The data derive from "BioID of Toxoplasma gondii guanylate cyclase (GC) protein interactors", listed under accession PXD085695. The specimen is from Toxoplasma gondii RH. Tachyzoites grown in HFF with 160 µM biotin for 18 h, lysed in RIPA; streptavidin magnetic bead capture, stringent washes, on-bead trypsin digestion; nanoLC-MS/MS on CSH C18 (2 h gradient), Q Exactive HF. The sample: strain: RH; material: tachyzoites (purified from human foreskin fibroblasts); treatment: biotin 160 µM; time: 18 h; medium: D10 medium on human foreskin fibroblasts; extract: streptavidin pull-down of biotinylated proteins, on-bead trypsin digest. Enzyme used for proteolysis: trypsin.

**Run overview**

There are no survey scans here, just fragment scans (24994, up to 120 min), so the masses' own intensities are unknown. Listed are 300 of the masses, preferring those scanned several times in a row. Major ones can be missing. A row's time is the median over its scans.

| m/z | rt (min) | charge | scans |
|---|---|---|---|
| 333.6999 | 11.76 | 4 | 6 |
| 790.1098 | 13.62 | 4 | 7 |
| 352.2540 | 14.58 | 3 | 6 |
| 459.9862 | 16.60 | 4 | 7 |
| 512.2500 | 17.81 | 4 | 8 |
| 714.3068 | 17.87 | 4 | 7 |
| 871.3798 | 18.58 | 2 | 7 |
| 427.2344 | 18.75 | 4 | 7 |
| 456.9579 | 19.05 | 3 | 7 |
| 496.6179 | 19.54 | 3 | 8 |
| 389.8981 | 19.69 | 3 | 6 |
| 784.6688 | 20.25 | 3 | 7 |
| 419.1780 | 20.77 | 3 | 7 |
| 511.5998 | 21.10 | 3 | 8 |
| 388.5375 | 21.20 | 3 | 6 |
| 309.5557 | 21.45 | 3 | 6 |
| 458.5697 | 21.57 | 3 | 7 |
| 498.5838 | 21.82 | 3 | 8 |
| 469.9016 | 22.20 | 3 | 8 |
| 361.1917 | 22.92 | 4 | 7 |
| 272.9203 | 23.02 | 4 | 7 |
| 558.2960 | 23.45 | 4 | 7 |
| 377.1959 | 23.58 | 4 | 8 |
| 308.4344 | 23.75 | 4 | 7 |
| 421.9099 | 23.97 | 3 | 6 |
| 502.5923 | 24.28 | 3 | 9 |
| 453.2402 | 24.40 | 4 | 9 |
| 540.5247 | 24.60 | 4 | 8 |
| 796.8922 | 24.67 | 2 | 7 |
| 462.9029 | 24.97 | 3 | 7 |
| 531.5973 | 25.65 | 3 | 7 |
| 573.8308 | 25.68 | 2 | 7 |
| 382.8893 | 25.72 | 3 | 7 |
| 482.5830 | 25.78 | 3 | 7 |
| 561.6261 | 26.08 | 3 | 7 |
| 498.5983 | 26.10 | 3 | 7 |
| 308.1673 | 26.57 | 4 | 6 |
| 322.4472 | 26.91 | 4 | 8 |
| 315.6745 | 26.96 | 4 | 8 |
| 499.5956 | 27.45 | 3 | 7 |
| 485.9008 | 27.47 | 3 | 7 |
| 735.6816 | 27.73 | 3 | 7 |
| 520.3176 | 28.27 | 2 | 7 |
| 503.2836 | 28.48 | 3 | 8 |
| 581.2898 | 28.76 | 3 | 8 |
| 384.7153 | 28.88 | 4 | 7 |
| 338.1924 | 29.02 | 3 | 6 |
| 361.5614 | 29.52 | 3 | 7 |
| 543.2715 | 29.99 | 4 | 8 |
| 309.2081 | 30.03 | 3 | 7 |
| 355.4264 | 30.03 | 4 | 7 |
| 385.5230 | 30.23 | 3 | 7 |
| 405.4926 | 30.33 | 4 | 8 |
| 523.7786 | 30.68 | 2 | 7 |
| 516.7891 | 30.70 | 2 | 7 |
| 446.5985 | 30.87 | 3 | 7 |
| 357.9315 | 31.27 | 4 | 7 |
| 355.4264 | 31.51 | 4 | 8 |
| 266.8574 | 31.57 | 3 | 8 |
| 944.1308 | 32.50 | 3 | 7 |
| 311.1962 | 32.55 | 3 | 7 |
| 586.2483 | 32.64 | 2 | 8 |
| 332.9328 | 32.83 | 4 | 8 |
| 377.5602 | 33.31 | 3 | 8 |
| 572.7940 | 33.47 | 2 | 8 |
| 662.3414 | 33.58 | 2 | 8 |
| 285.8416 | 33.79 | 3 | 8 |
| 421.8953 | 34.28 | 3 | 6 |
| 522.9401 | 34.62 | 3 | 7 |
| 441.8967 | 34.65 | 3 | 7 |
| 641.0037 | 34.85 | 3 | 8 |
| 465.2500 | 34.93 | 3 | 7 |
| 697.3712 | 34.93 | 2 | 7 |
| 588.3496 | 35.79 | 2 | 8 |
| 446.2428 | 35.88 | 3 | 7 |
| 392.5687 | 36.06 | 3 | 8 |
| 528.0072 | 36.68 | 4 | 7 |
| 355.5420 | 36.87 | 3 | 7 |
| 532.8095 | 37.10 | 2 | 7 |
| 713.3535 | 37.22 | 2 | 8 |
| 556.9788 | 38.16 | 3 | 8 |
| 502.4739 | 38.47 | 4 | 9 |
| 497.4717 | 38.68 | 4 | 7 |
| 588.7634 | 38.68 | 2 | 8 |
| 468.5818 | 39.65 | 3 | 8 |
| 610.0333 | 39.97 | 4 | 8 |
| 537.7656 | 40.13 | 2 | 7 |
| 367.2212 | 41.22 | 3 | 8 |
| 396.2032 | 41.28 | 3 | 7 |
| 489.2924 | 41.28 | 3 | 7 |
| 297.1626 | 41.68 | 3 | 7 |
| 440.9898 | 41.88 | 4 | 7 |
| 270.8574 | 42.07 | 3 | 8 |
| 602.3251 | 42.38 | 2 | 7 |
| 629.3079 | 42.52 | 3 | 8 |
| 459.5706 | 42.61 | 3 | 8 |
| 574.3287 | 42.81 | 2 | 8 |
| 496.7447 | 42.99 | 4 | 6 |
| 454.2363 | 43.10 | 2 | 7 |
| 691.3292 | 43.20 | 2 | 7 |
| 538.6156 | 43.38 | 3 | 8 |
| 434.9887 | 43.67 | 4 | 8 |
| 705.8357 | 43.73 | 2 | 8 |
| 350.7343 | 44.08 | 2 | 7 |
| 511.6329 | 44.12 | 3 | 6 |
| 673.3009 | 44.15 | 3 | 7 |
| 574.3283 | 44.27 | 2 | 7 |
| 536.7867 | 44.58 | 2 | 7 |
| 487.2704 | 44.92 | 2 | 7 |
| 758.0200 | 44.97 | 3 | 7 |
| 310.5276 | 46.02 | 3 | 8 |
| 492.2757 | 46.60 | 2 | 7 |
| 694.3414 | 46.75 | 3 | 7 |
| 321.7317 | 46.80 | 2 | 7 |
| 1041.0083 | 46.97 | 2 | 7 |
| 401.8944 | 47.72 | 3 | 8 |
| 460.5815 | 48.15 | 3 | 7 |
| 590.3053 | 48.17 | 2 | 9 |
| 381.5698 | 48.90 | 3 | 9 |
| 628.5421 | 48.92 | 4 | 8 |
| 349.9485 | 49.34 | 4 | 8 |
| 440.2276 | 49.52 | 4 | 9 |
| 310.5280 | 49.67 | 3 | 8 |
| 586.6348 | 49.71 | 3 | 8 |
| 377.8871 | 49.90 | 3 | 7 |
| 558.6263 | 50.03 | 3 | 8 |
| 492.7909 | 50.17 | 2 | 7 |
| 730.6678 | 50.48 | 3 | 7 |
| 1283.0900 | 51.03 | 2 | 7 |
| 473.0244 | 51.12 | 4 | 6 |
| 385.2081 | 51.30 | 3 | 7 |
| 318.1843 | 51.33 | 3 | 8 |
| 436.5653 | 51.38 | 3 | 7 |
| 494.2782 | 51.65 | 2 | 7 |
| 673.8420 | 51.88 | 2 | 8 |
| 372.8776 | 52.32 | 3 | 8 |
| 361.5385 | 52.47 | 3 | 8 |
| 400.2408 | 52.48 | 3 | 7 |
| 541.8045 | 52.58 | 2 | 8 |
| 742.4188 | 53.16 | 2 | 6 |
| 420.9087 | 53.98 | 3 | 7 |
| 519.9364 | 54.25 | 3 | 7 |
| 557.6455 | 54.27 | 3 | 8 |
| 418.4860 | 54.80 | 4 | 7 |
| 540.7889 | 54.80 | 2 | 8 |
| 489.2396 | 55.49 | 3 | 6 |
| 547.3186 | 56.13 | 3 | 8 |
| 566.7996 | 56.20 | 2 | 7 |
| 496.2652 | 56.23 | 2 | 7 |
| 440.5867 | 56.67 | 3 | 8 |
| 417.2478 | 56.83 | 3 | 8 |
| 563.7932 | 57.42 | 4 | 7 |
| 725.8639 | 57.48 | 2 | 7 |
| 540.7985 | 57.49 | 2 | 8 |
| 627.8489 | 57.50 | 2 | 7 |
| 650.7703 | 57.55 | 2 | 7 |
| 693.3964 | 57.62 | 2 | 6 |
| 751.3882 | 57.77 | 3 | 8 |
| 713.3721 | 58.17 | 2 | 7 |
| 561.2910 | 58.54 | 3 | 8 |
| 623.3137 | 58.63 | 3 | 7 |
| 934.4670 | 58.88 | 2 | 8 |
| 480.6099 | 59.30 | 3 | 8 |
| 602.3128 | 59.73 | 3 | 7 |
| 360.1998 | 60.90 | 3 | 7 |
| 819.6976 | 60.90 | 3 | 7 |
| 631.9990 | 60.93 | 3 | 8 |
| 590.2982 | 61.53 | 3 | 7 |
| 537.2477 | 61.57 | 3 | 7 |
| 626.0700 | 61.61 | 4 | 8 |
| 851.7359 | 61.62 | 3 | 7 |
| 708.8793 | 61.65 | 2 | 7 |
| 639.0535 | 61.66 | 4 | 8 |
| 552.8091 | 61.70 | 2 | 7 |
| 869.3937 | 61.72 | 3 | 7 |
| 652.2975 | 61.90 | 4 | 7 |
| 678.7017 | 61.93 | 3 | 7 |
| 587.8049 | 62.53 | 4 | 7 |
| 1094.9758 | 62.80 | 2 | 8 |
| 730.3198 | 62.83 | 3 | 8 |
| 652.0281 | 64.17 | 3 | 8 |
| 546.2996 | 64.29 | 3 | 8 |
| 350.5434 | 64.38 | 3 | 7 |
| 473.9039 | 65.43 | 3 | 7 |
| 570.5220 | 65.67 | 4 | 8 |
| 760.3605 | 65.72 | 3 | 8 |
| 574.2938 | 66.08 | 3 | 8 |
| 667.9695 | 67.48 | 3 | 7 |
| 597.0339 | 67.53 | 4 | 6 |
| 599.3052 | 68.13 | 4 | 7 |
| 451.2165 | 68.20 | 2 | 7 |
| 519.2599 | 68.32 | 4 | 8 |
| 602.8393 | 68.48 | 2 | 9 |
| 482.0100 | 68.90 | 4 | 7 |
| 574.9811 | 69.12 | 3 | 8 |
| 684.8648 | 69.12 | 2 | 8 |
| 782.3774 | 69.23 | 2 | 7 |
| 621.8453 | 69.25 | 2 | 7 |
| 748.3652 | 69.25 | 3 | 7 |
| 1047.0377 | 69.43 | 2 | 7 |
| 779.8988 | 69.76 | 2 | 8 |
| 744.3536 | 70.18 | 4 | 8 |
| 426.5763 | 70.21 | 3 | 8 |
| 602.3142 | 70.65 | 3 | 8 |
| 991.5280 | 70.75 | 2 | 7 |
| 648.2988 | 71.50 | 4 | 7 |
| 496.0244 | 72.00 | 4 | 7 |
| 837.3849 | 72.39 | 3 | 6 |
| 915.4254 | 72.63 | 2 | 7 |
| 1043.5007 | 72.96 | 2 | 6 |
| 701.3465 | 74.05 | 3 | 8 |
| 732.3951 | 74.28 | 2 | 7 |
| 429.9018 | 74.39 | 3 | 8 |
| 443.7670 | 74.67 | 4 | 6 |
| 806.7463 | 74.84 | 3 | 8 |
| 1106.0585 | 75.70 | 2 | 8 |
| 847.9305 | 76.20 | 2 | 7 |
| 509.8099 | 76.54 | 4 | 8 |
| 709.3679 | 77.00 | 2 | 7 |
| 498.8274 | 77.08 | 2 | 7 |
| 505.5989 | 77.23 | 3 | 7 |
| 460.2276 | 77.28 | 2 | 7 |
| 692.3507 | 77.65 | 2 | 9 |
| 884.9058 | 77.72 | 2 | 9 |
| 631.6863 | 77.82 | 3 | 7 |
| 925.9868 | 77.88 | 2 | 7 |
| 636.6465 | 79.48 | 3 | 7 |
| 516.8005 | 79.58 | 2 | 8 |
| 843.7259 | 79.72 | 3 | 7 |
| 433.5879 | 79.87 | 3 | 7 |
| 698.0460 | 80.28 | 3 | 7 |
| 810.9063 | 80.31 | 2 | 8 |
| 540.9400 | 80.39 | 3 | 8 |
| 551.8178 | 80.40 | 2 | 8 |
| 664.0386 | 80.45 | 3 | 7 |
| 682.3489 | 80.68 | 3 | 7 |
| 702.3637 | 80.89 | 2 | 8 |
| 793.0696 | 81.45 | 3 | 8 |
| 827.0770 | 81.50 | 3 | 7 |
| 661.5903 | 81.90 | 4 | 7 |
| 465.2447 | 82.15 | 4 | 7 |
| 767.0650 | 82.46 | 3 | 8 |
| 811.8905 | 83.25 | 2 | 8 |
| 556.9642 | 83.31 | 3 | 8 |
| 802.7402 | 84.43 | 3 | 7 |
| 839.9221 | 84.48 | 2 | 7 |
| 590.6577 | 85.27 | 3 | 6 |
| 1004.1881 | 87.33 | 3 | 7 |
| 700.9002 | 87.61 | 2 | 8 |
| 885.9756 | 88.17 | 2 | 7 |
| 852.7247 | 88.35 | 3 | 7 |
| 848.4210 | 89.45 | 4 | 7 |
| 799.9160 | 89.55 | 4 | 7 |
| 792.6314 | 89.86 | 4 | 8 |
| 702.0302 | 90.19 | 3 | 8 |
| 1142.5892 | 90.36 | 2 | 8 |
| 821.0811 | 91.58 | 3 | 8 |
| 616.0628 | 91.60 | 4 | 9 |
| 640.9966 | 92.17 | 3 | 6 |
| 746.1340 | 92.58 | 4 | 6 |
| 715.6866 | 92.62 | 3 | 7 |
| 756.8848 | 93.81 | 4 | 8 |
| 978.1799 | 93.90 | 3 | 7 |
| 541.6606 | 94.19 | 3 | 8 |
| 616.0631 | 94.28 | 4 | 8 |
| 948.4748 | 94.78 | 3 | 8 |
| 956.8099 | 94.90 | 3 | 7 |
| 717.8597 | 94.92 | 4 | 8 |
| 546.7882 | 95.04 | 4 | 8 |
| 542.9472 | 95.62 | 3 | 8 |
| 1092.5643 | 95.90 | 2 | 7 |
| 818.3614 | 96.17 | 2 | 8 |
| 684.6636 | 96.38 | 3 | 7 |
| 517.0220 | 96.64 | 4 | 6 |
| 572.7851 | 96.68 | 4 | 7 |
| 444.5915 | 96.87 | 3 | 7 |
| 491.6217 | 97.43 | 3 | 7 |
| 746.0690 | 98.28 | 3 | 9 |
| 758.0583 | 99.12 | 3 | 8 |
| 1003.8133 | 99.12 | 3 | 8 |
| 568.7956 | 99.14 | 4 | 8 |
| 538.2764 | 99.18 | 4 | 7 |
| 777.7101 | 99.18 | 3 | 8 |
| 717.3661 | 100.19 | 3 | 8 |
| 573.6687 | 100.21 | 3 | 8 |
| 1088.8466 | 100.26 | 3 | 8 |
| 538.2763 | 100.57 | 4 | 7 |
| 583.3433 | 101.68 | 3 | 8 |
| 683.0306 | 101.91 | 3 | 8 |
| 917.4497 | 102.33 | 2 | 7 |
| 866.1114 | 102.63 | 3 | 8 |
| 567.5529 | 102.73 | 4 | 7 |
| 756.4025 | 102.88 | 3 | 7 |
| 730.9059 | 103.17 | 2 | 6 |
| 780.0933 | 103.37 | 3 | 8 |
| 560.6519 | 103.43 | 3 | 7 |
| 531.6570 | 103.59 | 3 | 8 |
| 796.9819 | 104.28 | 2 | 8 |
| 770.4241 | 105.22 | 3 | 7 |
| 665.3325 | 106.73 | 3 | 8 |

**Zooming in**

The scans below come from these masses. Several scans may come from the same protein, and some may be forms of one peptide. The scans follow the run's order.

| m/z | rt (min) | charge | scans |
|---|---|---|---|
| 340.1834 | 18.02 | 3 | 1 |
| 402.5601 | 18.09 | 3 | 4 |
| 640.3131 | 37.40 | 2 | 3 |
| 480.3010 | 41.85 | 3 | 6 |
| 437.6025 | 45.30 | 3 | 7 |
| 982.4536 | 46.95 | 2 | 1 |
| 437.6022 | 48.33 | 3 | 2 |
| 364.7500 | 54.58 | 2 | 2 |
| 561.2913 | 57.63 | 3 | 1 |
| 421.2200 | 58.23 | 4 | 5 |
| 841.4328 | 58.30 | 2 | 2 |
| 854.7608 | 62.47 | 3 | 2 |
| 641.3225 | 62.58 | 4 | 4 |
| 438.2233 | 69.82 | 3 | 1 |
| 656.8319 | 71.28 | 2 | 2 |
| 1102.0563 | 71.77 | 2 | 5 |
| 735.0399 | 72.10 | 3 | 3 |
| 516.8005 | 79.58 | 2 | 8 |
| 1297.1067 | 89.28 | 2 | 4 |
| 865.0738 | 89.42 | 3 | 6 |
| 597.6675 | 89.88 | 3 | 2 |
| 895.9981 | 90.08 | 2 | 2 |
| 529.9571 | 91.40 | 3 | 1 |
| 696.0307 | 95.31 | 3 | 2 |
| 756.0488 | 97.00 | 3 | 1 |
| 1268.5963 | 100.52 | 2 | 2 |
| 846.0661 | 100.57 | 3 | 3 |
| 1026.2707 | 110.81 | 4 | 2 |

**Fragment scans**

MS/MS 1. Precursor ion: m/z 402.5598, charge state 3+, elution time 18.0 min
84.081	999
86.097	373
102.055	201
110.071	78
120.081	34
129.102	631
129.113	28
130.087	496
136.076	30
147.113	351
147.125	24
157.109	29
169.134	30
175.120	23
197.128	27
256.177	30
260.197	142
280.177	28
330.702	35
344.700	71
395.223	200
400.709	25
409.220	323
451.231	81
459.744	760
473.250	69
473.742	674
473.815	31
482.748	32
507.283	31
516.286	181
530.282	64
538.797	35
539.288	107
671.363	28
Top candidate: RVFREEELK, probability 99%
From: pyruvate carboxylase (TGRH88_026910, A0A7J6K8Z0)
Peaks accounted for:
84.081,imm. K-NH3
86.097,imm. L/I
102.055,imm. E
120.081,imm. F
129.102,y1-H2O
129.113,a1
130.087,y1-NH3
147.113,y1
256.177,b2
260.197,y2
280.177,b4(2+)
344.700,b5(2+)
400.709,b6-NH3(2+)
409.220,b6(2+)
473.742,b7(2+)
516.286,y8-H2O(2+)
530.282,b8(2+)
671.363,b5-NH3

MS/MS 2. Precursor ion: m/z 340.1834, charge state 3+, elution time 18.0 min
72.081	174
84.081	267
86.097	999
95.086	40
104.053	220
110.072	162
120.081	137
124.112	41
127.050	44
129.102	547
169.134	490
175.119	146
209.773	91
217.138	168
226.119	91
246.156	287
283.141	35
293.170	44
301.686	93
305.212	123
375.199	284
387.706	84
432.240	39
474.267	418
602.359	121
Top candidate: LMGDKVEAR, probability 99%
From: pyruvate carboxylase (TGRH88_026910, A0A7J6K8Z0)
Peaks accounted for:
72.081,imm. V
84.081,imm. K-NH3
86.097,imm. L/I
104.053,imm. M
175.119,y1
217.138,a2
246.156,y2
293.170,y5-NH3(2+)
301.686,y5(2+)
375.199,y3
387.706,y7(2+)
474.267,y4
602.359,y5

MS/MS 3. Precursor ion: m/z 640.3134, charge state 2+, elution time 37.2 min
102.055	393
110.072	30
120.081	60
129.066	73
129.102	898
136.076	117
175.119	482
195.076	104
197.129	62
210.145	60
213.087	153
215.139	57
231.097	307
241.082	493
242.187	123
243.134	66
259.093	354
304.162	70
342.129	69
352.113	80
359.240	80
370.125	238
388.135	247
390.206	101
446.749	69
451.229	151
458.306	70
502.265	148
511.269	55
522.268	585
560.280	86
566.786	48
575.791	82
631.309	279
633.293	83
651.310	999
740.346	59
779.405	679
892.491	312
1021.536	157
Top candidate: EEELKEAFER, probability 99%
From: pyruvate carboxylase (TGRH88_026910, A0A7J6K8Z0)
Peaks accounted for:
102.055,a1
120.081,imm. F
175.119,y1
215.139,EL-CO internal
231.097,a2
241.082,b2-H2O
242.187,LK internal
243.134,EL internal
259.093,b2
304.162,y2
370.125,b3-H2O
388.135,b3
390.206,y6(2+)
446.749,y7(2+)
451.229,y3
502.265,y8-H2O(2+)
511.269,y8(2+)
522.268,y4
566.786,y9-H2O(2+)
575.791,y9(2+)
631.309,precursor-H2O(2+)
651.310,y5
740.346,b6-H2O
779.405,y6
892.491,y7
1021.536,y8

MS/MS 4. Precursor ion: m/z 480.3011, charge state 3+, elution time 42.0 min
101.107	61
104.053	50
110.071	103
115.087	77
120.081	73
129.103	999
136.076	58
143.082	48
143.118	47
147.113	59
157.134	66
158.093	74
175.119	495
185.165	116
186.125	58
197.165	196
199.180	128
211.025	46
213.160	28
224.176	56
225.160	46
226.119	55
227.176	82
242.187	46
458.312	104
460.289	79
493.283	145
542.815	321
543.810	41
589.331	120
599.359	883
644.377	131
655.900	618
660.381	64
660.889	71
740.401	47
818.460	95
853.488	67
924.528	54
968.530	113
Top candidate: KLLVANRGEIAVR, probability 99%
From: pyruvate carboxylase (TGRH88_026910, A0A7J6K8Z0)
Peaks accounted for:
101.107,a1
158.093,y1-NH3
175.119,y1
185.165,LV-CO internal
199.180,LL-CO internal
213.160,LV internal
224.176,b2-H2O
225.160,b2-NH3
227.176,LL internal
242.187,b2
458.312,y4
493.283,y9(2+)
542.815,y10(2+)
599.359,y11(2+)
644.377,y6
655.900,y12(2+)
968.530,y9-NH3

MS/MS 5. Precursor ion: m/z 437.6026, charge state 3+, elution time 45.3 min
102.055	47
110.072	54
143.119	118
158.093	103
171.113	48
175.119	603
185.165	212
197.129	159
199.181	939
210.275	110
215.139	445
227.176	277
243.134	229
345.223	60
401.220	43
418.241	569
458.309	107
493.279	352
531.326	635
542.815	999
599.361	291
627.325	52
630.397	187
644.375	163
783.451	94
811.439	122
Compared with scan 4, the neutral mass is about 128.10 Da lighter. Recurring here: that scan's y1, y4, y6, y9(2+), y10(2+) and y11(2+).
Top candidate: LLVANRGEIAVR, probability 99%
From: pyruvate carboxylase (TGRH88_026910, A0A7J6K8Z0)
Peaks accounted for:
102.055,imm. E
143.119,VA-CO internal
158.093,y1-NH3
171.113,VA internal
175.119,y1
199.181,a2
215.139,EI-CO internal
227.176,b2
243.134,EI internal
345.223,y3
418.241,b8-H2O(2+)
458.309,y4
493.279,y9(2+)
542.815,y10(2+)
599.361,y11(2+)
644.375,y6
783.451,y7-NH3

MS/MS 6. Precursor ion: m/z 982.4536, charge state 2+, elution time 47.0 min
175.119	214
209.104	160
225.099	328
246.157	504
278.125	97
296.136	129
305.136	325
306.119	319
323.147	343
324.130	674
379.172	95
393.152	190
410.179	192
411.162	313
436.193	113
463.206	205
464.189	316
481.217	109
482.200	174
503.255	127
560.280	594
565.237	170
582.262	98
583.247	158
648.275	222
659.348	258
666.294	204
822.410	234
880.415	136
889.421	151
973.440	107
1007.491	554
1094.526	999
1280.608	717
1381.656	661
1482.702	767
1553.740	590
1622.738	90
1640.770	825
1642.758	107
Top candidate: no confident match
Seems to contain ions of: NAHSATTWSGQYVGGAEAR, charge 2, m/z 981.96; its peaks: y1 175.119, y2 246.157, b3 323.147, b4 410.179, b5 481.217, y5 503.255, y6 560.280, b6 582.262, y7 659.348, y8 822.410, y10 1007.491, y11 1094.526, y12 1280.608, y13 1381.656, y14 1482.702, y15 1553.740, y16 1640.770

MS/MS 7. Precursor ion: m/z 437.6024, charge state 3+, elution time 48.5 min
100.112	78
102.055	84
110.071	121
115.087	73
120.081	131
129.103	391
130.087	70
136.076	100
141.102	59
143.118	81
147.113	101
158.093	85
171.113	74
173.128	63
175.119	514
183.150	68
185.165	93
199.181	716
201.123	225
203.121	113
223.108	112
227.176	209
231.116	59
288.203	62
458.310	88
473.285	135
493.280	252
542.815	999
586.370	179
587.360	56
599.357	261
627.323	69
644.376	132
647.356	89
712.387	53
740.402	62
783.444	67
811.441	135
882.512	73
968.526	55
The same precursor as scan 5, but 3 min later. The peaks in common include scan 5's b2, y1, y4, y6, y9(2+), y10(2+) and y11(2+).
Top candidate: LLVANRGEIAVR, probability 99%
From: pyruvate carboxylase (TGRH88_026910, A0A7J6K8Z0)
Peaks accounted for:
102.055,imm. E
143.118,VA-CO internal
158.093,y1-NH3
171.113,VA internal
175.119,y1
199.181,a2
227.176,b2
458.310,y4
493.280,y9(2+)
542.815,y10(2+)
599.357,y11(2+)
644.376,y6
783.444,y7-NH3
968.526,y9-NH3

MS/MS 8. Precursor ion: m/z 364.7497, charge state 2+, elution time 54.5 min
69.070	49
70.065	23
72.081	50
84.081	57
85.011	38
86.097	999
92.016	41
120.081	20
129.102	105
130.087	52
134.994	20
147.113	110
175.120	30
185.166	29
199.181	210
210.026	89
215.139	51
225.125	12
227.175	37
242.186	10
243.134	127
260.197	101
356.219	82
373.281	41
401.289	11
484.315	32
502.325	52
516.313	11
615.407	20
Top candidate: no reliable match

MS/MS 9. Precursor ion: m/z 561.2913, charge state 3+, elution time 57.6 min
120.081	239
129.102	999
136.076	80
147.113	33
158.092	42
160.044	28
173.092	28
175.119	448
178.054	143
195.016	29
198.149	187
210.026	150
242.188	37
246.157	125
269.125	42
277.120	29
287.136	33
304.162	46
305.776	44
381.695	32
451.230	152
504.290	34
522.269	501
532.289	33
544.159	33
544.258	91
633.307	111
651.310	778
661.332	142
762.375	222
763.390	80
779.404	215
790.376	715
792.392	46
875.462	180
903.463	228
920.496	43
Against scan 3, this peptide measures about 402.24 Da heavier. Shared peaks include that scan's y1, y2, y3, y4, y5 and y6. Shifted by that mass: scan 3's b2 to 661.332 (b5 here), b3 to 790.376 (b6 here).
Top candidate: VFREEELKEAFER, probability 99%
From: pyruvate carboxylase (TGRH88_026910, A0A7J6K8Z0)
Peaks accounted for:
120.081,imm. F
158.092,y1-NH3
175.119,y1
242.188,LK internal
277.120,FE internal
287.136,y2-NH3
304.162,y2
381.695,y6-NH3(2+)
451.230,y3
522.269,y4
532.289,b4
651.310,y5
661.332,b5
762.375,y6-NH3
779.404,y6
790.376,b6
875.462,y7-NH3
903.463,b7

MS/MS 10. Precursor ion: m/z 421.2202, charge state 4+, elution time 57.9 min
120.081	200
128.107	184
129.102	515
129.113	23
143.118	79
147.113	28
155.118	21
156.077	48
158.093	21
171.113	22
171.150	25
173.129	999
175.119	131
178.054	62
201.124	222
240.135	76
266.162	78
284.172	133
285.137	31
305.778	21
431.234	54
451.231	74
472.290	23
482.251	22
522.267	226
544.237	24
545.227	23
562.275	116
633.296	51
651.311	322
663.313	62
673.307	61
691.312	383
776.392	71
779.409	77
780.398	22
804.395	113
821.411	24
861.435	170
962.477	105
Same neutral mass as scan 9, at another charge and at about the same time. Shared peaks include scan 9's y1, y3, y4, y5 and y6.
Top candidate: VFREEELKEAFER, probability 90%
From: pyruvate carboxylase (TGRH88_026910, A0A7J6K8Z0)
Peaks accounted for:
120.081,imm. F
129.113,imm. R
158.093,y1-NH3
175.119,y1
451.231,y3
522.267,y4
544.237,REEE internal
633.296,y5-H2O
651.311,y5
779.409,y6

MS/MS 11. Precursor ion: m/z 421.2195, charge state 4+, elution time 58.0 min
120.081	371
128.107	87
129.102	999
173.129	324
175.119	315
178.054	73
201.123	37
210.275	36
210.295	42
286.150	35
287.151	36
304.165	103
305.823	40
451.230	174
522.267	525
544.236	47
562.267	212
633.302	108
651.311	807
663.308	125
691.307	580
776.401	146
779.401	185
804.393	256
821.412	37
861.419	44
The same precursor as scan 10 and at about the same time. Recurring here: scan 10's y1, y3, y4, y5 and y6.
Top candidate: VFREEELKEAFER, probability 99%
From: pyruvate carboxylase (TGRH88_026910, A0A7J6K8Z0)
Peaks accounted for:
120.081,imm. F
175.119,y1
286.150,y2-H2O
304.165,y2
451.230,y3
522.267,y4
544.236,REEE internal
633.302,y5-H2O
651.311,y5
779.401,y6

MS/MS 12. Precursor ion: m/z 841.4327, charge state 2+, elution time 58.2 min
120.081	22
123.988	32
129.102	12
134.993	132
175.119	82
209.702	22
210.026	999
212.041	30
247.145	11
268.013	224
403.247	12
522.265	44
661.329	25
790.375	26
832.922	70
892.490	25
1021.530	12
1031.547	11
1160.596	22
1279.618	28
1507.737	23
The same neutral mass as scan 9, at another charge. Shared peaks include scan 9's b5, b6, y1 and y4.
Top candidate: VFREEELKEAFER, probability 99%
From: pyruvate carboxylase (TGRH88_026910, A0A7J6K8Z0)
Peaks accounted for:
120.081,imm. F
175.119,y1
247.145,b2
403.247,b3
522.265,y4
661.329,b5
790.375,b6
832.922,precursor-NH3(2+)
892.490,y7
1021.530,y8
1031.547,b8
1160.596,b9
1279.618,y10
1507.737,b12

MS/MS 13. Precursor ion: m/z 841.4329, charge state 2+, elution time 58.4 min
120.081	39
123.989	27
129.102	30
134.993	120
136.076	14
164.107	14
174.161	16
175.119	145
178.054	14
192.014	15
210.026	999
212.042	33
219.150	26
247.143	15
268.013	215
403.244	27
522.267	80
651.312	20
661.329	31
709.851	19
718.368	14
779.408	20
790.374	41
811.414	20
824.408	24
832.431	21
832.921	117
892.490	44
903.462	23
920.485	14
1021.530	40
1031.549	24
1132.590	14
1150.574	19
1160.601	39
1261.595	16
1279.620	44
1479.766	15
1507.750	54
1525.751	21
The same precursor as scan 12 and at about the same time. The peaks in common include that scan's b8, b9, b12, y1, y4, y7, y8 and y10.
Top candidate: VFREEELKEAFER, probability 99%
From: pyruvate carboxylase (TGRH88_026910, A0A7J6K8Z0)
Peaks accounted for:
120.081,imm. F
175.119,y1
219.150,a2
247.143,b2
403.244,b3
522.267,y4
651.312,y5
661.329,b5
709.851,y11-NH3(2+)
718.368,y11(2+)
779.408,y6
790.374,b6
832.431,precursor-H2O(2+)
832.921,precursor-NH3(2+)
892.490,y7
903.462,b7
1021.530,y8
1031.549,b8
1150.574,y9
1160.601,b9
1261.595,y10-H2O
1279.620,y10
1507.750,b12

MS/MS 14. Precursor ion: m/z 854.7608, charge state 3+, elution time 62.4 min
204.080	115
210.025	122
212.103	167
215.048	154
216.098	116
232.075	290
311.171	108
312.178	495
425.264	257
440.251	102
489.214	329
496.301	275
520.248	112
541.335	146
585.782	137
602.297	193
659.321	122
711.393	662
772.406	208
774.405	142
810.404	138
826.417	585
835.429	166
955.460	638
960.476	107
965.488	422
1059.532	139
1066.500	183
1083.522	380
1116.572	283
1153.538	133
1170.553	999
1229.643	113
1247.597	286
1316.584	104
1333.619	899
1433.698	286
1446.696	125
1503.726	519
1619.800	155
Top candidate: AC[Carbamidomethyl]KELGITSVGIYSQEDSQALHR, probability 99%
From: pyruvate carboxylase (TGRH88_026910, A0A7J6K8Z0)
Peaks accounted for:
204.080,a2
216.098,SQ internal
232.075,b2
312.178,y2
425.264,y3
489.214,b4
496.301,y4
585.782,y10(2+)
602.297,b5
659.321,b6
711.393,y6
772.406,b7
826.417,y7
955.460,y8
960.476,b9
1066.500,y9-NH3
1083.522,y9
1116.572,b11
1153.538,y10-NH3
1170.553,y10
1316.584,y11-NH3
1333.619,y11
1446.696,y12
1503.726,y13
Probable co-eluting peptide: MSGEC[Carbamidomethyl]APNVSVSVSTSHTTISGGGSR, charge 3, m/z 855.73; its peaks: y6 520.248, y9 835.429, y13 1247.597, y15 1433.698, y17 1619.800

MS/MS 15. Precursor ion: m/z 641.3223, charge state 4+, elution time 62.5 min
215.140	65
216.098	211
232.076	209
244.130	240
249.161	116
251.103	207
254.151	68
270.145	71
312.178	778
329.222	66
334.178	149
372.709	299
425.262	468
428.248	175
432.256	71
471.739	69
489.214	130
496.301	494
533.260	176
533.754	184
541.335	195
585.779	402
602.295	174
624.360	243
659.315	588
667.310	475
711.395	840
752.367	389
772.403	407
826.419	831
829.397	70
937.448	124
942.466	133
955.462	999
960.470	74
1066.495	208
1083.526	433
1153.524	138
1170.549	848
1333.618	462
Same neutral mass as scan 14, in a different charge state and at about the same time. The peaks in common include that scan's y4, y6, y7, y8, y9, y10, y10(2+) and y11.
Top candidate: AC[Carbamidomethyl]KELGITSVGIYSQEDSQALHR, probability 99%
From: pyruvate carboxylase (TGRH88_026910, A0A7J6K8Z0)
Peaks accounted for:
215.140,IT internal
216.098,SQ internal
232.076,b2
244.130,SVG internal
251.103,YS internal
312.178,y2
334.178,GIY internal
425.262,y3
428.248,KELG internal
471.739,b9-H2O(2+)
489.214,b4
496.301,y4
533.260,y9-H2O(2+)
533.754,y9-NH3(2+)
585.779,y10(2+)
602.295,b5
624.360,y5
659.315,b6
667.310,y11(2+)
711.395,y6
752.367,y13(2+)
772.403,b7
826.419,y7
937.448,y8-H2O
942.466,b9-H2O
955.462,y8
1066.495,y9-NH3
1083.526,y9
1153.524,y10-NH3
1170.549,y10
1333.618,y11

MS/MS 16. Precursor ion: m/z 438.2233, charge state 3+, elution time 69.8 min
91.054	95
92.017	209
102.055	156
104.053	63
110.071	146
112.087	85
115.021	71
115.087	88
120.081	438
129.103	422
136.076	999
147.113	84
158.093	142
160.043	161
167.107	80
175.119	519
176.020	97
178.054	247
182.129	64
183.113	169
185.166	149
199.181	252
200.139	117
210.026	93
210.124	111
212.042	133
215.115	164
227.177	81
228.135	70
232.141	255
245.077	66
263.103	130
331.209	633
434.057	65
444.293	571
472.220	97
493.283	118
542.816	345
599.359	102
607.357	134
Top candidate: QVFDESYLVGR, probability 99%
From: pyruvate carboxylase (TGRH88_026910, A0A7J6K8Z0)
Peaks accounted for:
102.055,imm. E
112.087,imm. R-NH3
120.081,imm. F
136.076,imm. Y
158.093,y1-NH3
175.119,y1
200.139,a2
210.124,b2-H2O
215.115,y2-NH3
228.135,b2
232.141,y2
245.077,DE internal
263.103,FD internal
331.209,y3
444.293,y4
472.220,b4-H2O
607.357,y5

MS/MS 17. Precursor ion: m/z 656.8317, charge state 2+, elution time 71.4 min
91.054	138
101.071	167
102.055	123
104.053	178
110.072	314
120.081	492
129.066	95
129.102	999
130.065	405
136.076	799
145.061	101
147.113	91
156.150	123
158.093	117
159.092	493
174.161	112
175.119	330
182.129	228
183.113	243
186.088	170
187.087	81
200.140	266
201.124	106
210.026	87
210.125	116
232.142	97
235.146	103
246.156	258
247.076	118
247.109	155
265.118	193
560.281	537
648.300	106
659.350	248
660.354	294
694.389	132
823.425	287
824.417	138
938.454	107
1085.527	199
Top candidate: QVFDESYLVGR, probability 99%
From: pyruvate carboxylase (TGRH88_026910, A0A7J6K8Z0)
Peaks accounted for:
101.071,a1
102.055,imm. E
120.081,imm. F
136.076,imm. Y
158.093,y1-NH3
175.119,y1
200.140,a2
210.125,b2-H2O
232.142,y2
694.389,y6
823.425,y7
938.454,y8
1085.527,y9

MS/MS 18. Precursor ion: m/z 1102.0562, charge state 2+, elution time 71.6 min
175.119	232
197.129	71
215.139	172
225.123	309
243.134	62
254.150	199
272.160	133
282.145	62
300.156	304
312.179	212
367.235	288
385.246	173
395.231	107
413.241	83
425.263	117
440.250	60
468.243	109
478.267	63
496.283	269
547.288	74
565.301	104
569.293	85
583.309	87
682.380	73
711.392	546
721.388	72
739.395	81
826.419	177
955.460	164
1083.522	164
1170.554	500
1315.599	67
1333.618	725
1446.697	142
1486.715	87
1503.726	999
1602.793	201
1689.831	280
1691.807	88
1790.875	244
Compared with scan 15, this peptide measures about 359.16 Da lighter. Shared peaks include scan 15's y2, y3, y6, y7, y8, y9, y10 and y11. Shifted by that mass: that scan's b5 to 243.134 (b2 here), b6 to 300.156 (b3 here), b7 to 413.241 (b4 here).
Top candidate: ELGITSVGIYSQEDSQALHR, probability 99%
From: pyruvate carboxylase (TGRH88_026910, A0A7J6K8Z0)
Peaks accounted for:
175.119,y1
215.139,a2
225.123,b2-H2O
243.134,b2
272.160,a3
282.145,b3-H2O
300.156,b3
312.179,y2
385.246,a4
395.231,b4-H2O
413.241,b4
425.263,y3
496.283,b5-H2O
583.309,b6-H2O
682.380,b7-H2O
711.392,y6
739.395,b8-H2O
826.419,y7
955.460,y8
1083.522,y9
1170.554,y10
1315.599,y11-H2O
1333.618,y11
1446.697,y12
1503.726,y13
1602.793,y14
1689.831,y15
1790.875,y16

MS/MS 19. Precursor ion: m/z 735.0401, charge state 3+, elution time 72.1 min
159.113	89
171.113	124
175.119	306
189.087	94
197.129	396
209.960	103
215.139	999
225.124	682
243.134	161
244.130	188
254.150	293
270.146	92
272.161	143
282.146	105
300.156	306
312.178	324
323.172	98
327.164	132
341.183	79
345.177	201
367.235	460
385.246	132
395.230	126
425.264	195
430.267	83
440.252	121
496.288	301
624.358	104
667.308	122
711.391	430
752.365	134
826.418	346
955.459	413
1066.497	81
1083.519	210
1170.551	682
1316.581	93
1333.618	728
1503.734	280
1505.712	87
Same neutral mass as scan 18, at another charge. The peaks in common include scan 18's y3, y6, y7, y8, y9, y10, y11 and y13.
Top candidate: ELGITSVGIYSQEDSQALHR, probability 99%
From: pyruvate carboxylase (TGRH88_026910, A0A7J6K8Z0)
Peaks accounted for:
171.113,LG internal
175.119,y1
189.087,TS internal
215.139,a2
225.124,b2-H2O
243.134,b2
244.130,SVG internal
272.161,a3
282.146,b3-H2O
300.156,b3
312.178,y2
345.177,TSVG internal
385.246,LGIT internal
395.230,b4-H2O
425.264,y3
624.358,y5
667.308,y11(2+)
711.391,y6
752.365,y13(2+)
826.418,y7
955.459,y8
1066.497,y9-NH3
1083.519,y9
1170.551,y10
1316.581,y11-NH3
1333.618,y11
1503.734,y13

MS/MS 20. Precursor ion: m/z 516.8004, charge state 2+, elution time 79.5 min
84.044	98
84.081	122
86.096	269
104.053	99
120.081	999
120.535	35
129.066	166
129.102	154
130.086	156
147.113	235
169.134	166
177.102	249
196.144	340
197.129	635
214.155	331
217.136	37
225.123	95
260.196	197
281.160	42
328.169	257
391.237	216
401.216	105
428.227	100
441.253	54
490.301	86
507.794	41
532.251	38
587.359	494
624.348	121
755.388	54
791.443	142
Top candidate: QIGFPVMLK, probability 99%
From: pyruvate carboxylase (TGRH88_026910, A0A7J6K8Z0)
Peaks accounted for:
84.044,imm. Q-NH3
84.081,imm. K-NH3
86.096,imm. L/I
104.053,imm. M
120.081,imm. F
129.102,y1-H2O
130.086,y1-NH3
147.113,y1
169.134,PV-CO internal
197.129,PV internal
214.155,a2
225.123,b2-NH3
260.196,y2
281.160,b3-H2O
328.169,PVM internal
391.237,y3
401.216,GFPV internal
428.227,b4-H2O
441.253,PVML internal
490.301,y4
507.794,precursor-H2O(2+)
587.359,y5
624.348,b6-H2O
755.388,b7-H2O
791.443,y7

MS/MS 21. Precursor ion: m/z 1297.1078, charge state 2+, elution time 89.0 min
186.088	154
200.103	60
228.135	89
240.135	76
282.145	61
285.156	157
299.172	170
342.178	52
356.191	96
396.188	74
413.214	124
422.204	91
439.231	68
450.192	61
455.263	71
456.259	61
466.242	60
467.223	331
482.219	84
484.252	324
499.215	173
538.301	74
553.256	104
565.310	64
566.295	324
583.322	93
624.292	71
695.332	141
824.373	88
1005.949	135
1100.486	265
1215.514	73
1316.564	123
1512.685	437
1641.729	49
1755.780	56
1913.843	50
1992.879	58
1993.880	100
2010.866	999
Top candidate: ANVQAVPGTNEPVTDFEEAAAFC[Carbamidomethyl]R, probability 98%
From: pyruvate carboxylase (TGRH88_026910, A0A7J6K8Z0)
Peaks accounted for:
186.088,b2
200.103,QA internal
228.135,VQ internal
285.156,b3
299.172,VQA internal
342.178,NVQ internal
396.188,b4-NH3
413.214,b4
456.259,a5
466.242,b5-H2O
467.223,b5-NH3
482.219,y3
484.252,b5
499.215,PGTNE internal
553.256,y4
565.310,b6-H2O
566.295,b6-NH3
583.322,b6
624.292,y5
695.332,y6
824.373,y7
1005.949,y18(2+)
1100.486,y9
1215.514,y10
1316.564,y11
1512.685,y13
1641.729,y14
1755.780,y15
1913.843,y17
1992.879,y18-H2O
1993.880,y18-NH3

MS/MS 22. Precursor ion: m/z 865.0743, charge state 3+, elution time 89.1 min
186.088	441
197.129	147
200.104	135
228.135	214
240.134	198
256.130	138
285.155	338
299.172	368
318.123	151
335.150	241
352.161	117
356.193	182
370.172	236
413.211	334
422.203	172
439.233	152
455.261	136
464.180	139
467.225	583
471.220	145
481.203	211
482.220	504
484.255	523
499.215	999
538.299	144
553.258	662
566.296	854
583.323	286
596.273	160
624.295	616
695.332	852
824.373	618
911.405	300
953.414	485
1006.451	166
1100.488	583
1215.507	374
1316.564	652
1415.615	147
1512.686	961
Same neutral mass as scan 21, at another charge and at about the same time. Recurring here: scan 21's y4, y5, y6, y7, y9, y10, y11 and y13.
Top candidate: ANVQAVPGTNEPVTDFEEAAAFC[Carbamidomethyl]R, probability 99%
From: pyruvate carboxylase (TGRH88_026910, A0A7J6K8Z0)
Peaks accounted for:
186.088,b2
197.129,VP internal
200.104,QA internal
228.135,VQ internal
256.130,PGT internal
285.155,b3
299.172,VQA internal
318.123,y2-NH3
335.150,y2
370.172,PGTN internal
413.211,b4
467.225,b5-NH3
482.220,y3
484.255,b5
499.215,PGTNE internal
553.258,y4
566.296,b6-NH3
583.323,b6
596.273,PGTNEP internal
624.295,y5
695.332,y6
824.373,y7
953.414,y8
1100.488,y9
1215.507,y10
1316.564,y11
1415.615,y12
1512.686,y13

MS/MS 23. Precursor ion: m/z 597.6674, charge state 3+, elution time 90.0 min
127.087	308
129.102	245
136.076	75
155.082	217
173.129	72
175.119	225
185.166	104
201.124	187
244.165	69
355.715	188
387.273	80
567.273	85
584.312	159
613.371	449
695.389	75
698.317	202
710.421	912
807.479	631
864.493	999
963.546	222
Top candidate: VENAGLMLVGPPPEVIR, probability 99%
From: pyruvate carboxylase (TGRH88_026910, A0A7J6K8Z0)
Peaks accounted for:
127.087,GP-CO internal
155.082,GP internal
175.119,y1
201.124,a2
355.715,y6(2+)
387.273,y3
567.273,b6-NH3
584.312,b6
613.371,y5
698.317,b7-NH3
710.421,y6
807.479,y7
864.493,y8
963.546,y9

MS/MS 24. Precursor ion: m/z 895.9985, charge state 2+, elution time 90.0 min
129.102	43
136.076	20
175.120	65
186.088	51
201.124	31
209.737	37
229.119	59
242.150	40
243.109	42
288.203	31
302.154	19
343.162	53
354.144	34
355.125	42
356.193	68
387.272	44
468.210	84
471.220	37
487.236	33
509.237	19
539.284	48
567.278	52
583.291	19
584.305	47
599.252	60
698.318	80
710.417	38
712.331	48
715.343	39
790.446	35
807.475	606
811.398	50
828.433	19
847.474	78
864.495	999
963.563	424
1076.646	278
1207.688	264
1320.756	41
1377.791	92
Same neutral mass as scan 23, in a different charge state and at about the same time. Shared peaks include that scan's b6, y1, y3, y6, y7, y8 and y9.
Top candidate: VENAGLMLVGPPPEVIR, probability 99%
From: pyruvate carboxylase (TGRH88_026910, A0A7J6K8Z0)
Peaks accounted for:
175.120,y1
186.088,NA internal
201.124,a2
229.119,b2
242.150,AGL internal
243.109,NAG internal
288.203,y2
302.154,GLM internal
343.162,b3
356.193,NAGL internal
387.272,y3
471.220,b5
567.278,b6-NH3
584.305,b6
698.318,b7-NH3
710.417,y6
715.343,b7
790.446,y7-NH3
807.475,y7
811.398,b8-NH3
828.433,b8
847.474,y8-NH3
864.495,y8
963.563,y9
1076.646,y10
1207.688,y11
1377.791,y13

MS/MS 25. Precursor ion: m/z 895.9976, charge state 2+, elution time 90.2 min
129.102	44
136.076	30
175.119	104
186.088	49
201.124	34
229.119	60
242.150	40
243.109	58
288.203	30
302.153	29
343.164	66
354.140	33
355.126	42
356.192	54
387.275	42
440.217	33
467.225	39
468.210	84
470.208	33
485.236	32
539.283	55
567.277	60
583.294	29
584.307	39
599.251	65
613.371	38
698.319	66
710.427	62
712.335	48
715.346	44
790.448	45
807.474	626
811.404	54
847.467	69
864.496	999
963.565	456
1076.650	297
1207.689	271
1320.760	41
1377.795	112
The same neutral mass as scan 23, in a different charge state and at about the same time. Shared peaks include scan 23's b6, y1, y3, y5, y6, y7, y8 and y9.
Top candidate: VENAGLMLVGPPPEVIR, probability 99%
From: pyruvate carboxylase (TGRH88_026910, A0A7J6K8Z0)
Peaks accounted for:
175.119,y1
186.088,NA internal
201.124,a2
229.119,b2
242.150,AGL internal
243.109,NAG internal
288.203,y2
302.153,GLM internal
343.164,b3
356.192,NAGL internal
387.275,y3
567.277,b6-NH3
584.307,b6
613.371,y5
698.319,b7-NH3
710.427,y6
715.346,b7
790.448,y7-NH3
807.474,y7
811.404,b8-NH3
847.467,y8-NH3
864.496,y8
963.565,y9
1076.650,y10
1207.689,y11
1377.795,y13

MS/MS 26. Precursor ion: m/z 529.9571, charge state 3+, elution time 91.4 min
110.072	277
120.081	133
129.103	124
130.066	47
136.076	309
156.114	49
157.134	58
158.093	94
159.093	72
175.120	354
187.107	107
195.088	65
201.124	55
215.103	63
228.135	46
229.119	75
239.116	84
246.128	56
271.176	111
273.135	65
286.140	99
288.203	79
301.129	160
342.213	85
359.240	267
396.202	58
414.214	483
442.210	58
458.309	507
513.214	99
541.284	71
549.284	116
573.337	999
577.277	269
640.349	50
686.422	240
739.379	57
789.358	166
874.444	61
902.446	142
Top candidate: YLHYPDIIDVALR, probability 98%
From: pyruvate carboxylase (TGRH88_026910, A0A7J6K8Z0)
Peaks accounted for:
110.072,imm. H
136.076,imm. Y
158.093,y1-NH3
175.120,y1
187.107,DV-CO internal
201.124,DI-CO internal
215.103,DV internal
229.119,DI internal
271.176,y2-NH3
273.135,HY-CO internal
286.140,DVA internal
288.203,y2
301.129,HY internal
342.213,y3-NH3
359.240,y3
396.202,b3-H2O
414.214,b3
458.309,y4
513.214,HYPD internal
549.284,a4
573.337,y5
577.277,b4
686.422,y6
789.358,b6
874.444,a7
902.446,b7

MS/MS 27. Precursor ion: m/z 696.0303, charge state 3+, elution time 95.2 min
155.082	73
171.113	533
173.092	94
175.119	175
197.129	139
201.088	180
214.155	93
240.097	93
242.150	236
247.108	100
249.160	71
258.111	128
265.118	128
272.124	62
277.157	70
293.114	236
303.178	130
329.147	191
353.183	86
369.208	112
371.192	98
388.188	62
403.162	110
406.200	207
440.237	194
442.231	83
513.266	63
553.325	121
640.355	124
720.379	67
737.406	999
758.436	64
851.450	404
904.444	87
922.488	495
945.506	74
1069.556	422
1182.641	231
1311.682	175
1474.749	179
Top candidate: VAAEQLYELFANPSLHQR, probability 99%
From: Signal recognition particle receptor subunit beta (BN1205_081830, B9QEY3)
Peaks accounted for:
171.113,b2
173.092,AE-CO internal
175.119,y1
201.088,AE internal
214.155,a3
240.097,EQ-H2O internal
242.150,b3
249.160,LY-CO internal
258.111,EQ internal
265.118,YE-CO internal
272.124,AAE internal
277.157,LY internal
293.114,YE internal
303.178,y2
329.147,AEQ internal
353.183,b4-H2O
369.208,y6(2+)
371.192,b4
388.188,LYE-H2O internal
406.200,LYE internal
440.237,y3
442.231,AEQL internal
553.325,y4
640.355,y5
720.379,y6-NH3
737.406,y6
851.450,y7
904.444,b8
922.488,y8
1069.556,y9
1182.641,y10
1311.682,y11
1474.749,y12

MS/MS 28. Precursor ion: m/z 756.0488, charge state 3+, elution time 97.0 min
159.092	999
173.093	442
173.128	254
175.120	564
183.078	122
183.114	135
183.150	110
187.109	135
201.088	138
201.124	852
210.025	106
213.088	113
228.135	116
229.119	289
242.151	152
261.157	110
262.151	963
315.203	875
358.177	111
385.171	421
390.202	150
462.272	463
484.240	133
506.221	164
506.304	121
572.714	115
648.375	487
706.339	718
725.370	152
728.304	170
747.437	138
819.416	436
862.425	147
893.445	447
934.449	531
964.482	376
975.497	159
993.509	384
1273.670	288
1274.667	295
Top candidate: ATETVSSLQENIDMVSVFPAK, probability 90%
From: Signal recognition particle receptor subunit beta (BN1205_081830, B9QEY3)
Peaks accounted for:
173.093,b2
201.124,y2-NH3
315.203,y3
385.171,b4-H2O
462.272,y4
484.240,b5-H2O
648.375,y6
747.437,y7
975.497,y9-H2O
993.509,y9

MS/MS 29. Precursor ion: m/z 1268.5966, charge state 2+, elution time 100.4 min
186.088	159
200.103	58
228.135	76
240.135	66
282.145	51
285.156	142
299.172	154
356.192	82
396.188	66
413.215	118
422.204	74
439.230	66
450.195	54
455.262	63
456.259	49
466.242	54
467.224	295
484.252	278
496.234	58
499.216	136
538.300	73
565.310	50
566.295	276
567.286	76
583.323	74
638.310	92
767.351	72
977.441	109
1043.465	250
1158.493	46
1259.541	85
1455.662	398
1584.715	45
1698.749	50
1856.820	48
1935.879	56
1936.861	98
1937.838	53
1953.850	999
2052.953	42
Relative to scan 21, the neutral mass is about 57.02 Da lighter. Recurring here: scan 21's b2, b3, b4, b5 and b6. Moved by the same mass: that scan's y4 to 496.234, y6 to 638.310, y7 to 767.351, y9 to 1043.465, y10 to 1158.493.
Top candidate: ANVQAVPGTNEPVTDFEEAAAFCR, probability 98%
From: pyruvate carboxylase (TGRH88_026910, A0A7J6K8Z0)
Peaks accounted for:
186.088,b2
200.103,QA internal
228.135,VQ internal
285.156,b3
299.172,VQA internal
396.188,b4-NH3
413.215,b4
456.259,a5
466.242,b5-H2O
467.224,b5-NH3
484.252,b5
496.234,y4
499.216,PGTNE internal
565.310,b6-H2O
566.295,b6-NH3
583.323,b6
638.310,y6
767.351,y7
977.441,y18(2+)
1043.465,y9
1158.493,y10
1259.541,y11
1455.662,y13
1584.715,y14
1698.749,y15
1856.820,y17
1935.879,y18-H2O
1936.861,y18-NH3
2052.953,y19

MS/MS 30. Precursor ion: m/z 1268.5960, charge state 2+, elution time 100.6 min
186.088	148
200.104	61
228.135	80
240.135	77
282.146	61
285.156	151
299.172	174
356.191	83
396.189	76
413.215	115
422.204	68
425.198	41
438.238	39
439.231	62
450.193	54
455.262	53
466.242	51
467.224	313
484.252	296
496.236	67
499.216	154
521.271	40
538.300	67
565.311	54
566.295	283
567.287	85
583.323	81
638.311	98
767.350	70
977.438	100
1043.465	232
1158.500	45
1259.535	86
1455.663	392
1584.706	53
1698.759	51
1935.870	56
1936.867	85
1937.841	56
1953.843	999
The same precursor as scan 29 and at about the same time. Recurring here: scan 29's y7, y9, y10, y11, y13, y14, y15 and y18(2+).
Top candidate: ANVQAVPGTNEPVTDFEEAAAFCR, probability 98%
From: pyruvate carboxylase (TGRH88_026910, A0A7J6K8Z0)
Peaks accounted for:
186.088,b2
200.104,QA internal
228.135,VQ internal
285.156,b3
299.172,VQA internal
396.189,b4-NH3
413.215,b4
425.198,y3
466.242,b5-H2O
467.224,b5-NH3
484.252,b5
496.236,y4
499.216,PGTNE internal
565.311,b6-H2O
566.295,b6-NH3
583.323,b6
638.311,y6
767.350,y7
977.438,y18(2+)
1043.465,y9
1158.500,y10
1259.535,y11
1455.663,y13
1584.706,y14
1698.759,y15
1935.870,y18-H2O
1936.867,y18-H2O iso1

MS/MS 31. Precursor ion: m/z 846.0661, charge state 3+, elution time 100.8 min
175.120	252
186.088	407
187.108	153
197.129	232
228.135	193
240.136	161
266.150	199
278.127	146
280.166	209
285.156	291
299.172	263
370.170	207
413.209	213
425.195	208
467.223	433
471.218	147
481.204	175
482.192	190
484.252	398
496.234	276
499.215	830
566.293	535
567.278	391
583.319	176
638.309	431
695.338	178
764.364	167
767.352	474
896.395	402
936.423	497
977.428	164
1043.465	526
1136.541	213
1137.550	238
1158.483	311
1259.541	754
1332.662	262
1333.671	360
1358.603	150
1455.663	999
The same neutral mass as scan 30, in a different charge state and at about the same time. Shared peaks include that scan's y4, y6, y7, y9, y10, y11, y13 and y18(2+).
Top candidate: ANVQAVPGTNEPVTDFEEAAAFCR, probability 99%
From: pyruvate carboxylase (TGRH88_026910, A0A7J6K8Z0)
Peaks accounted for:
175.120,y1
186.088,b2
197.129,VP internal
228.135,VQ internal
278.127,y2
285.156,b3
299.172,VQA internal
370.170,PGTN internal
413.209,b4
425.195,y3
467.223,b5-NH3
484.252,b5
496.234,y4
499.215,PGTNE internal
566.293,b6-NH3
567.278,y5
583.319,b6
638.309,y6
767.352,y7
896.395,y8
977.428,y18(2+)
1043.465,y9
1158.483,y10
1259.541,y11
1358.603,y12
1455.663,y13

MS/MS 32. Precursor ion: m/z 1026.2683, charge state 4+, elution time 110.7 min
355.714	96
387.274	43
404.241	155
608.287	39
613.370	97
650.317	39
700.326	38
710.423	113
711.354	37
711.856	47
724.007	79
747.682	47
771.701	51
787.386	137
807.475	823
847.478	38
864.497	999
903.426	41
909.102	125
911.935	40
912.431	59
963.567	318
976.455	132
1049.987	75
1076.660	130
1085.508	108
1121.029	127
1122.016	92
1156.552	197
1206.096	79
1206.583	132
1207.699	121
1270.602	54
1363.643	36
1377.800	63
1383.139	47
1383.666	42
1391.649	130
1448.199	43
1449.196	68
Compared with scan 24, this peptide measures about 2311.06 Da heavier. Recurring here: scan 24's y3, y6, y7, y8, y9, y10, y11 and y13.
Top candidate: HNVDAIHPGYGFLSENAEFAAAVENAGLMLVGPPPEVIR, probability 99%
From: pyruvate carboxylase (TGRH88_026910, A0A7J6K8Z0)
Peaks accounted for:
355.714,y6(2+)
387.274,y3
404.241,y7(2+)
608.287,b17(3+)
613.370,y5
700.326,b19(3+)
710.423,y6
711.354,b13(2+)
711.856,b13(2+) iso1
724.007,b20(3+)
747.682,b21(3+)
787.386,b7
807.475,y7
847.478,y8-NH3
864.497,y8
903.426,b17-NH3(2+)
909.102,b26(3+)
911.935,b17(2+)
912.431,b17(2+) iso1
963.567,y9
976.455,b18(2+)
1049.987,b19(2+)
1076.660,y10
1085.508,b20(2+)
1121.029,b21(2+)
1156.552,b22(2+)
1206.096,b23(2+)
1207.699,y11
1270.602,b24(2+)
1377.800,y13
1383.139,b27-NH3(2+)
1391.649,b27(2+)
1448.199,b28(2+)

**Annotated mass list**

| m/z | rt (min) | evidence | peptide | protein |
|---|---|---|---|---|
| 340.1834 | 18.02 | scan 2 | LMGDKVEAR | pyruvate carboxylase (A0A7J6K8Z0) |
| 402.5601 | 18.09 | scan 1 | RVFREEELK | pyruvate carboxylase (A0A7J6K8Z0) |
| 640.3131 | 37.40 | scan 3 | EEELKEAFER | pyruvate carboxylase (A0A7J6K8Z0) |
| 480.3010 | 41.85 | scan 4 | KLLVANRGEIAVR | pyruvate carboxylase (A0A7J6K8Z0) |
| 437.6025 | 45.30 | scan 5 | LLVANRGEIAVR | pyruvate carboxylase (A0A7J6K8Z0) |
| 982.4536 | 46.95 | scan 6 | unknown | - |
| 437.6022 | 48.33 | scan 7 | LLVANRGEIAVR | pyruvate carboxylase (A0A7J6K8Z0) |
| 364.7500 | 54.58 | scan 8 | unknown | - |
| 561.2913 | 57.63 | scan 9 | VFREEELKEAFER | pyruvate carboxylase (A0A7J6K8Z0) |
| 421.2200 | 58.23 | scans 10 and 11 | VFREEELKEAFER | pyruvate carboxylase (A0A7J6K8Z0) |
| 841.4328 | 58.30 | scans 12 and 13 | VFREEELKEAFER | pyruvate carboxylase (A0A7J6K8Z0) |
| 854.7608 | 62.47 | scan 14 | AC[Carbamidomethyl]KELGITSVGIYSQEDSQALHR | pyruvate carboxylase (A0A7J6K8Z0) |
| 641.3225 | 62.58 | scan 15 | AC[Carbamidomethyl]KELGITSVGIYSQEDSQALHR | pyruvate carboxylase (A0A7J6K8Z0) |
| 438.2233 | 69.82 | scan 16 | QVFDESYLVGR | pyruvate carboxylase (A0A7J6K8Z0) |
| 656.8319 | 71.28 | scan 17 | QVFDESYLVGR | pyruvate carboxylase (A0A7J6K8Z0) |
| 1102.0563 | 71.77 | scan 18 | ELGITSVGIYSQEDSQALHR | pyruvate carboxylase (A0A7J6K8Z0) |
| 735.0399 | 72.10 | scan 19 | ELGITSVGIYSQEDSQALHR | pyruvate carboxylase (A0A7J6K8Z0) |
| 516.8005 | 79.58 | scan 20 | QIGFPVMLK | pyruvate carboxylase (A0A7J6K8Z0) |
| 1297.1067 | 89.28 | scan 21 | ANVQAVPGTNEPVTDFEEAAAFC[Carbamidomethyl]R | pyruvate carboxylase (A0A7J6K8Z0) |
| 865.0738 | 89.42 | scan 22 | ANVQAVPGTNEPVTDFEEAAAFC[Carbamidomethyl]R | pyruvate carboxylase (A0A7J6K8Z0) |
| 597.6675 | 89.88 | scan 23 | VENAGLMLVGPPPEVIR | pyruvate carboxylase (A0A7J6K8Z0) |
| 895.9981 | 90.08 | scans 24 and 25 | VENAGLMLVGPPPEVIR | pyruvate carboxylase (A0A7J6K8Z0) |
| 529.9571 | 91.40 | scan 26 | YLHYPDIIDVALR | pyruvate carboxylase (A0A7J6K8Z0) |
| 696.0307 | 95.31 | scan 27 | VAAEQLYELFANPSLHQR | Signal recognition particle receptor subunit beta (B9QEY3) |
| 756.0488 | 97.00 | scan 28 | ATETVSSLQENIDMVSVFPAK | Signal recognition particle receptor subunit beta (B9QEY3) |
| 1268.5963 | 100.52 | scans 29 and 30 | ANVQAVPGTNEPVTDFEEAAAFCR | pyruvate carboxylase (A0A7J6K8Z0) |
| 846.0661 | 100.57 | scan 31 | ANVQAVPGTNEPVTDFEEAAAFCR | pyruvate carboxylase (A0A7J6K8Z0) |
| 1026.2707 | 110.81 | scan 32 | HNVDAIHPGYGFLSENAEFAAAVENAGLMLVGPPPEVIR | pyruvate carboxylase (A0A7J6K8Z0) |

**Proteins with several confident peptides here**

- Scans 1, 2, 3, 4, 5, 7, 9, 10, 11, 12, 13, 14, 15, 16, 17, 18, 19, 20, 21, 22, 23, 24, 25, 26, 29, 30, 31 and 32: 14 peptides of pyruvate carboxylase (TGRH88_026910, A0A7J6K8Z0). These scans cover residues 212-224, 228-261, 269-329, 335-367 and 379-392 of its 1391 residues.
- Scans 27 and 28: 2 peptides of Signal recognition particle receptor subunit beta (BN1205_081830, B9QEY3). These scans cover residues 152-172 and 236-253 of its 347 residues.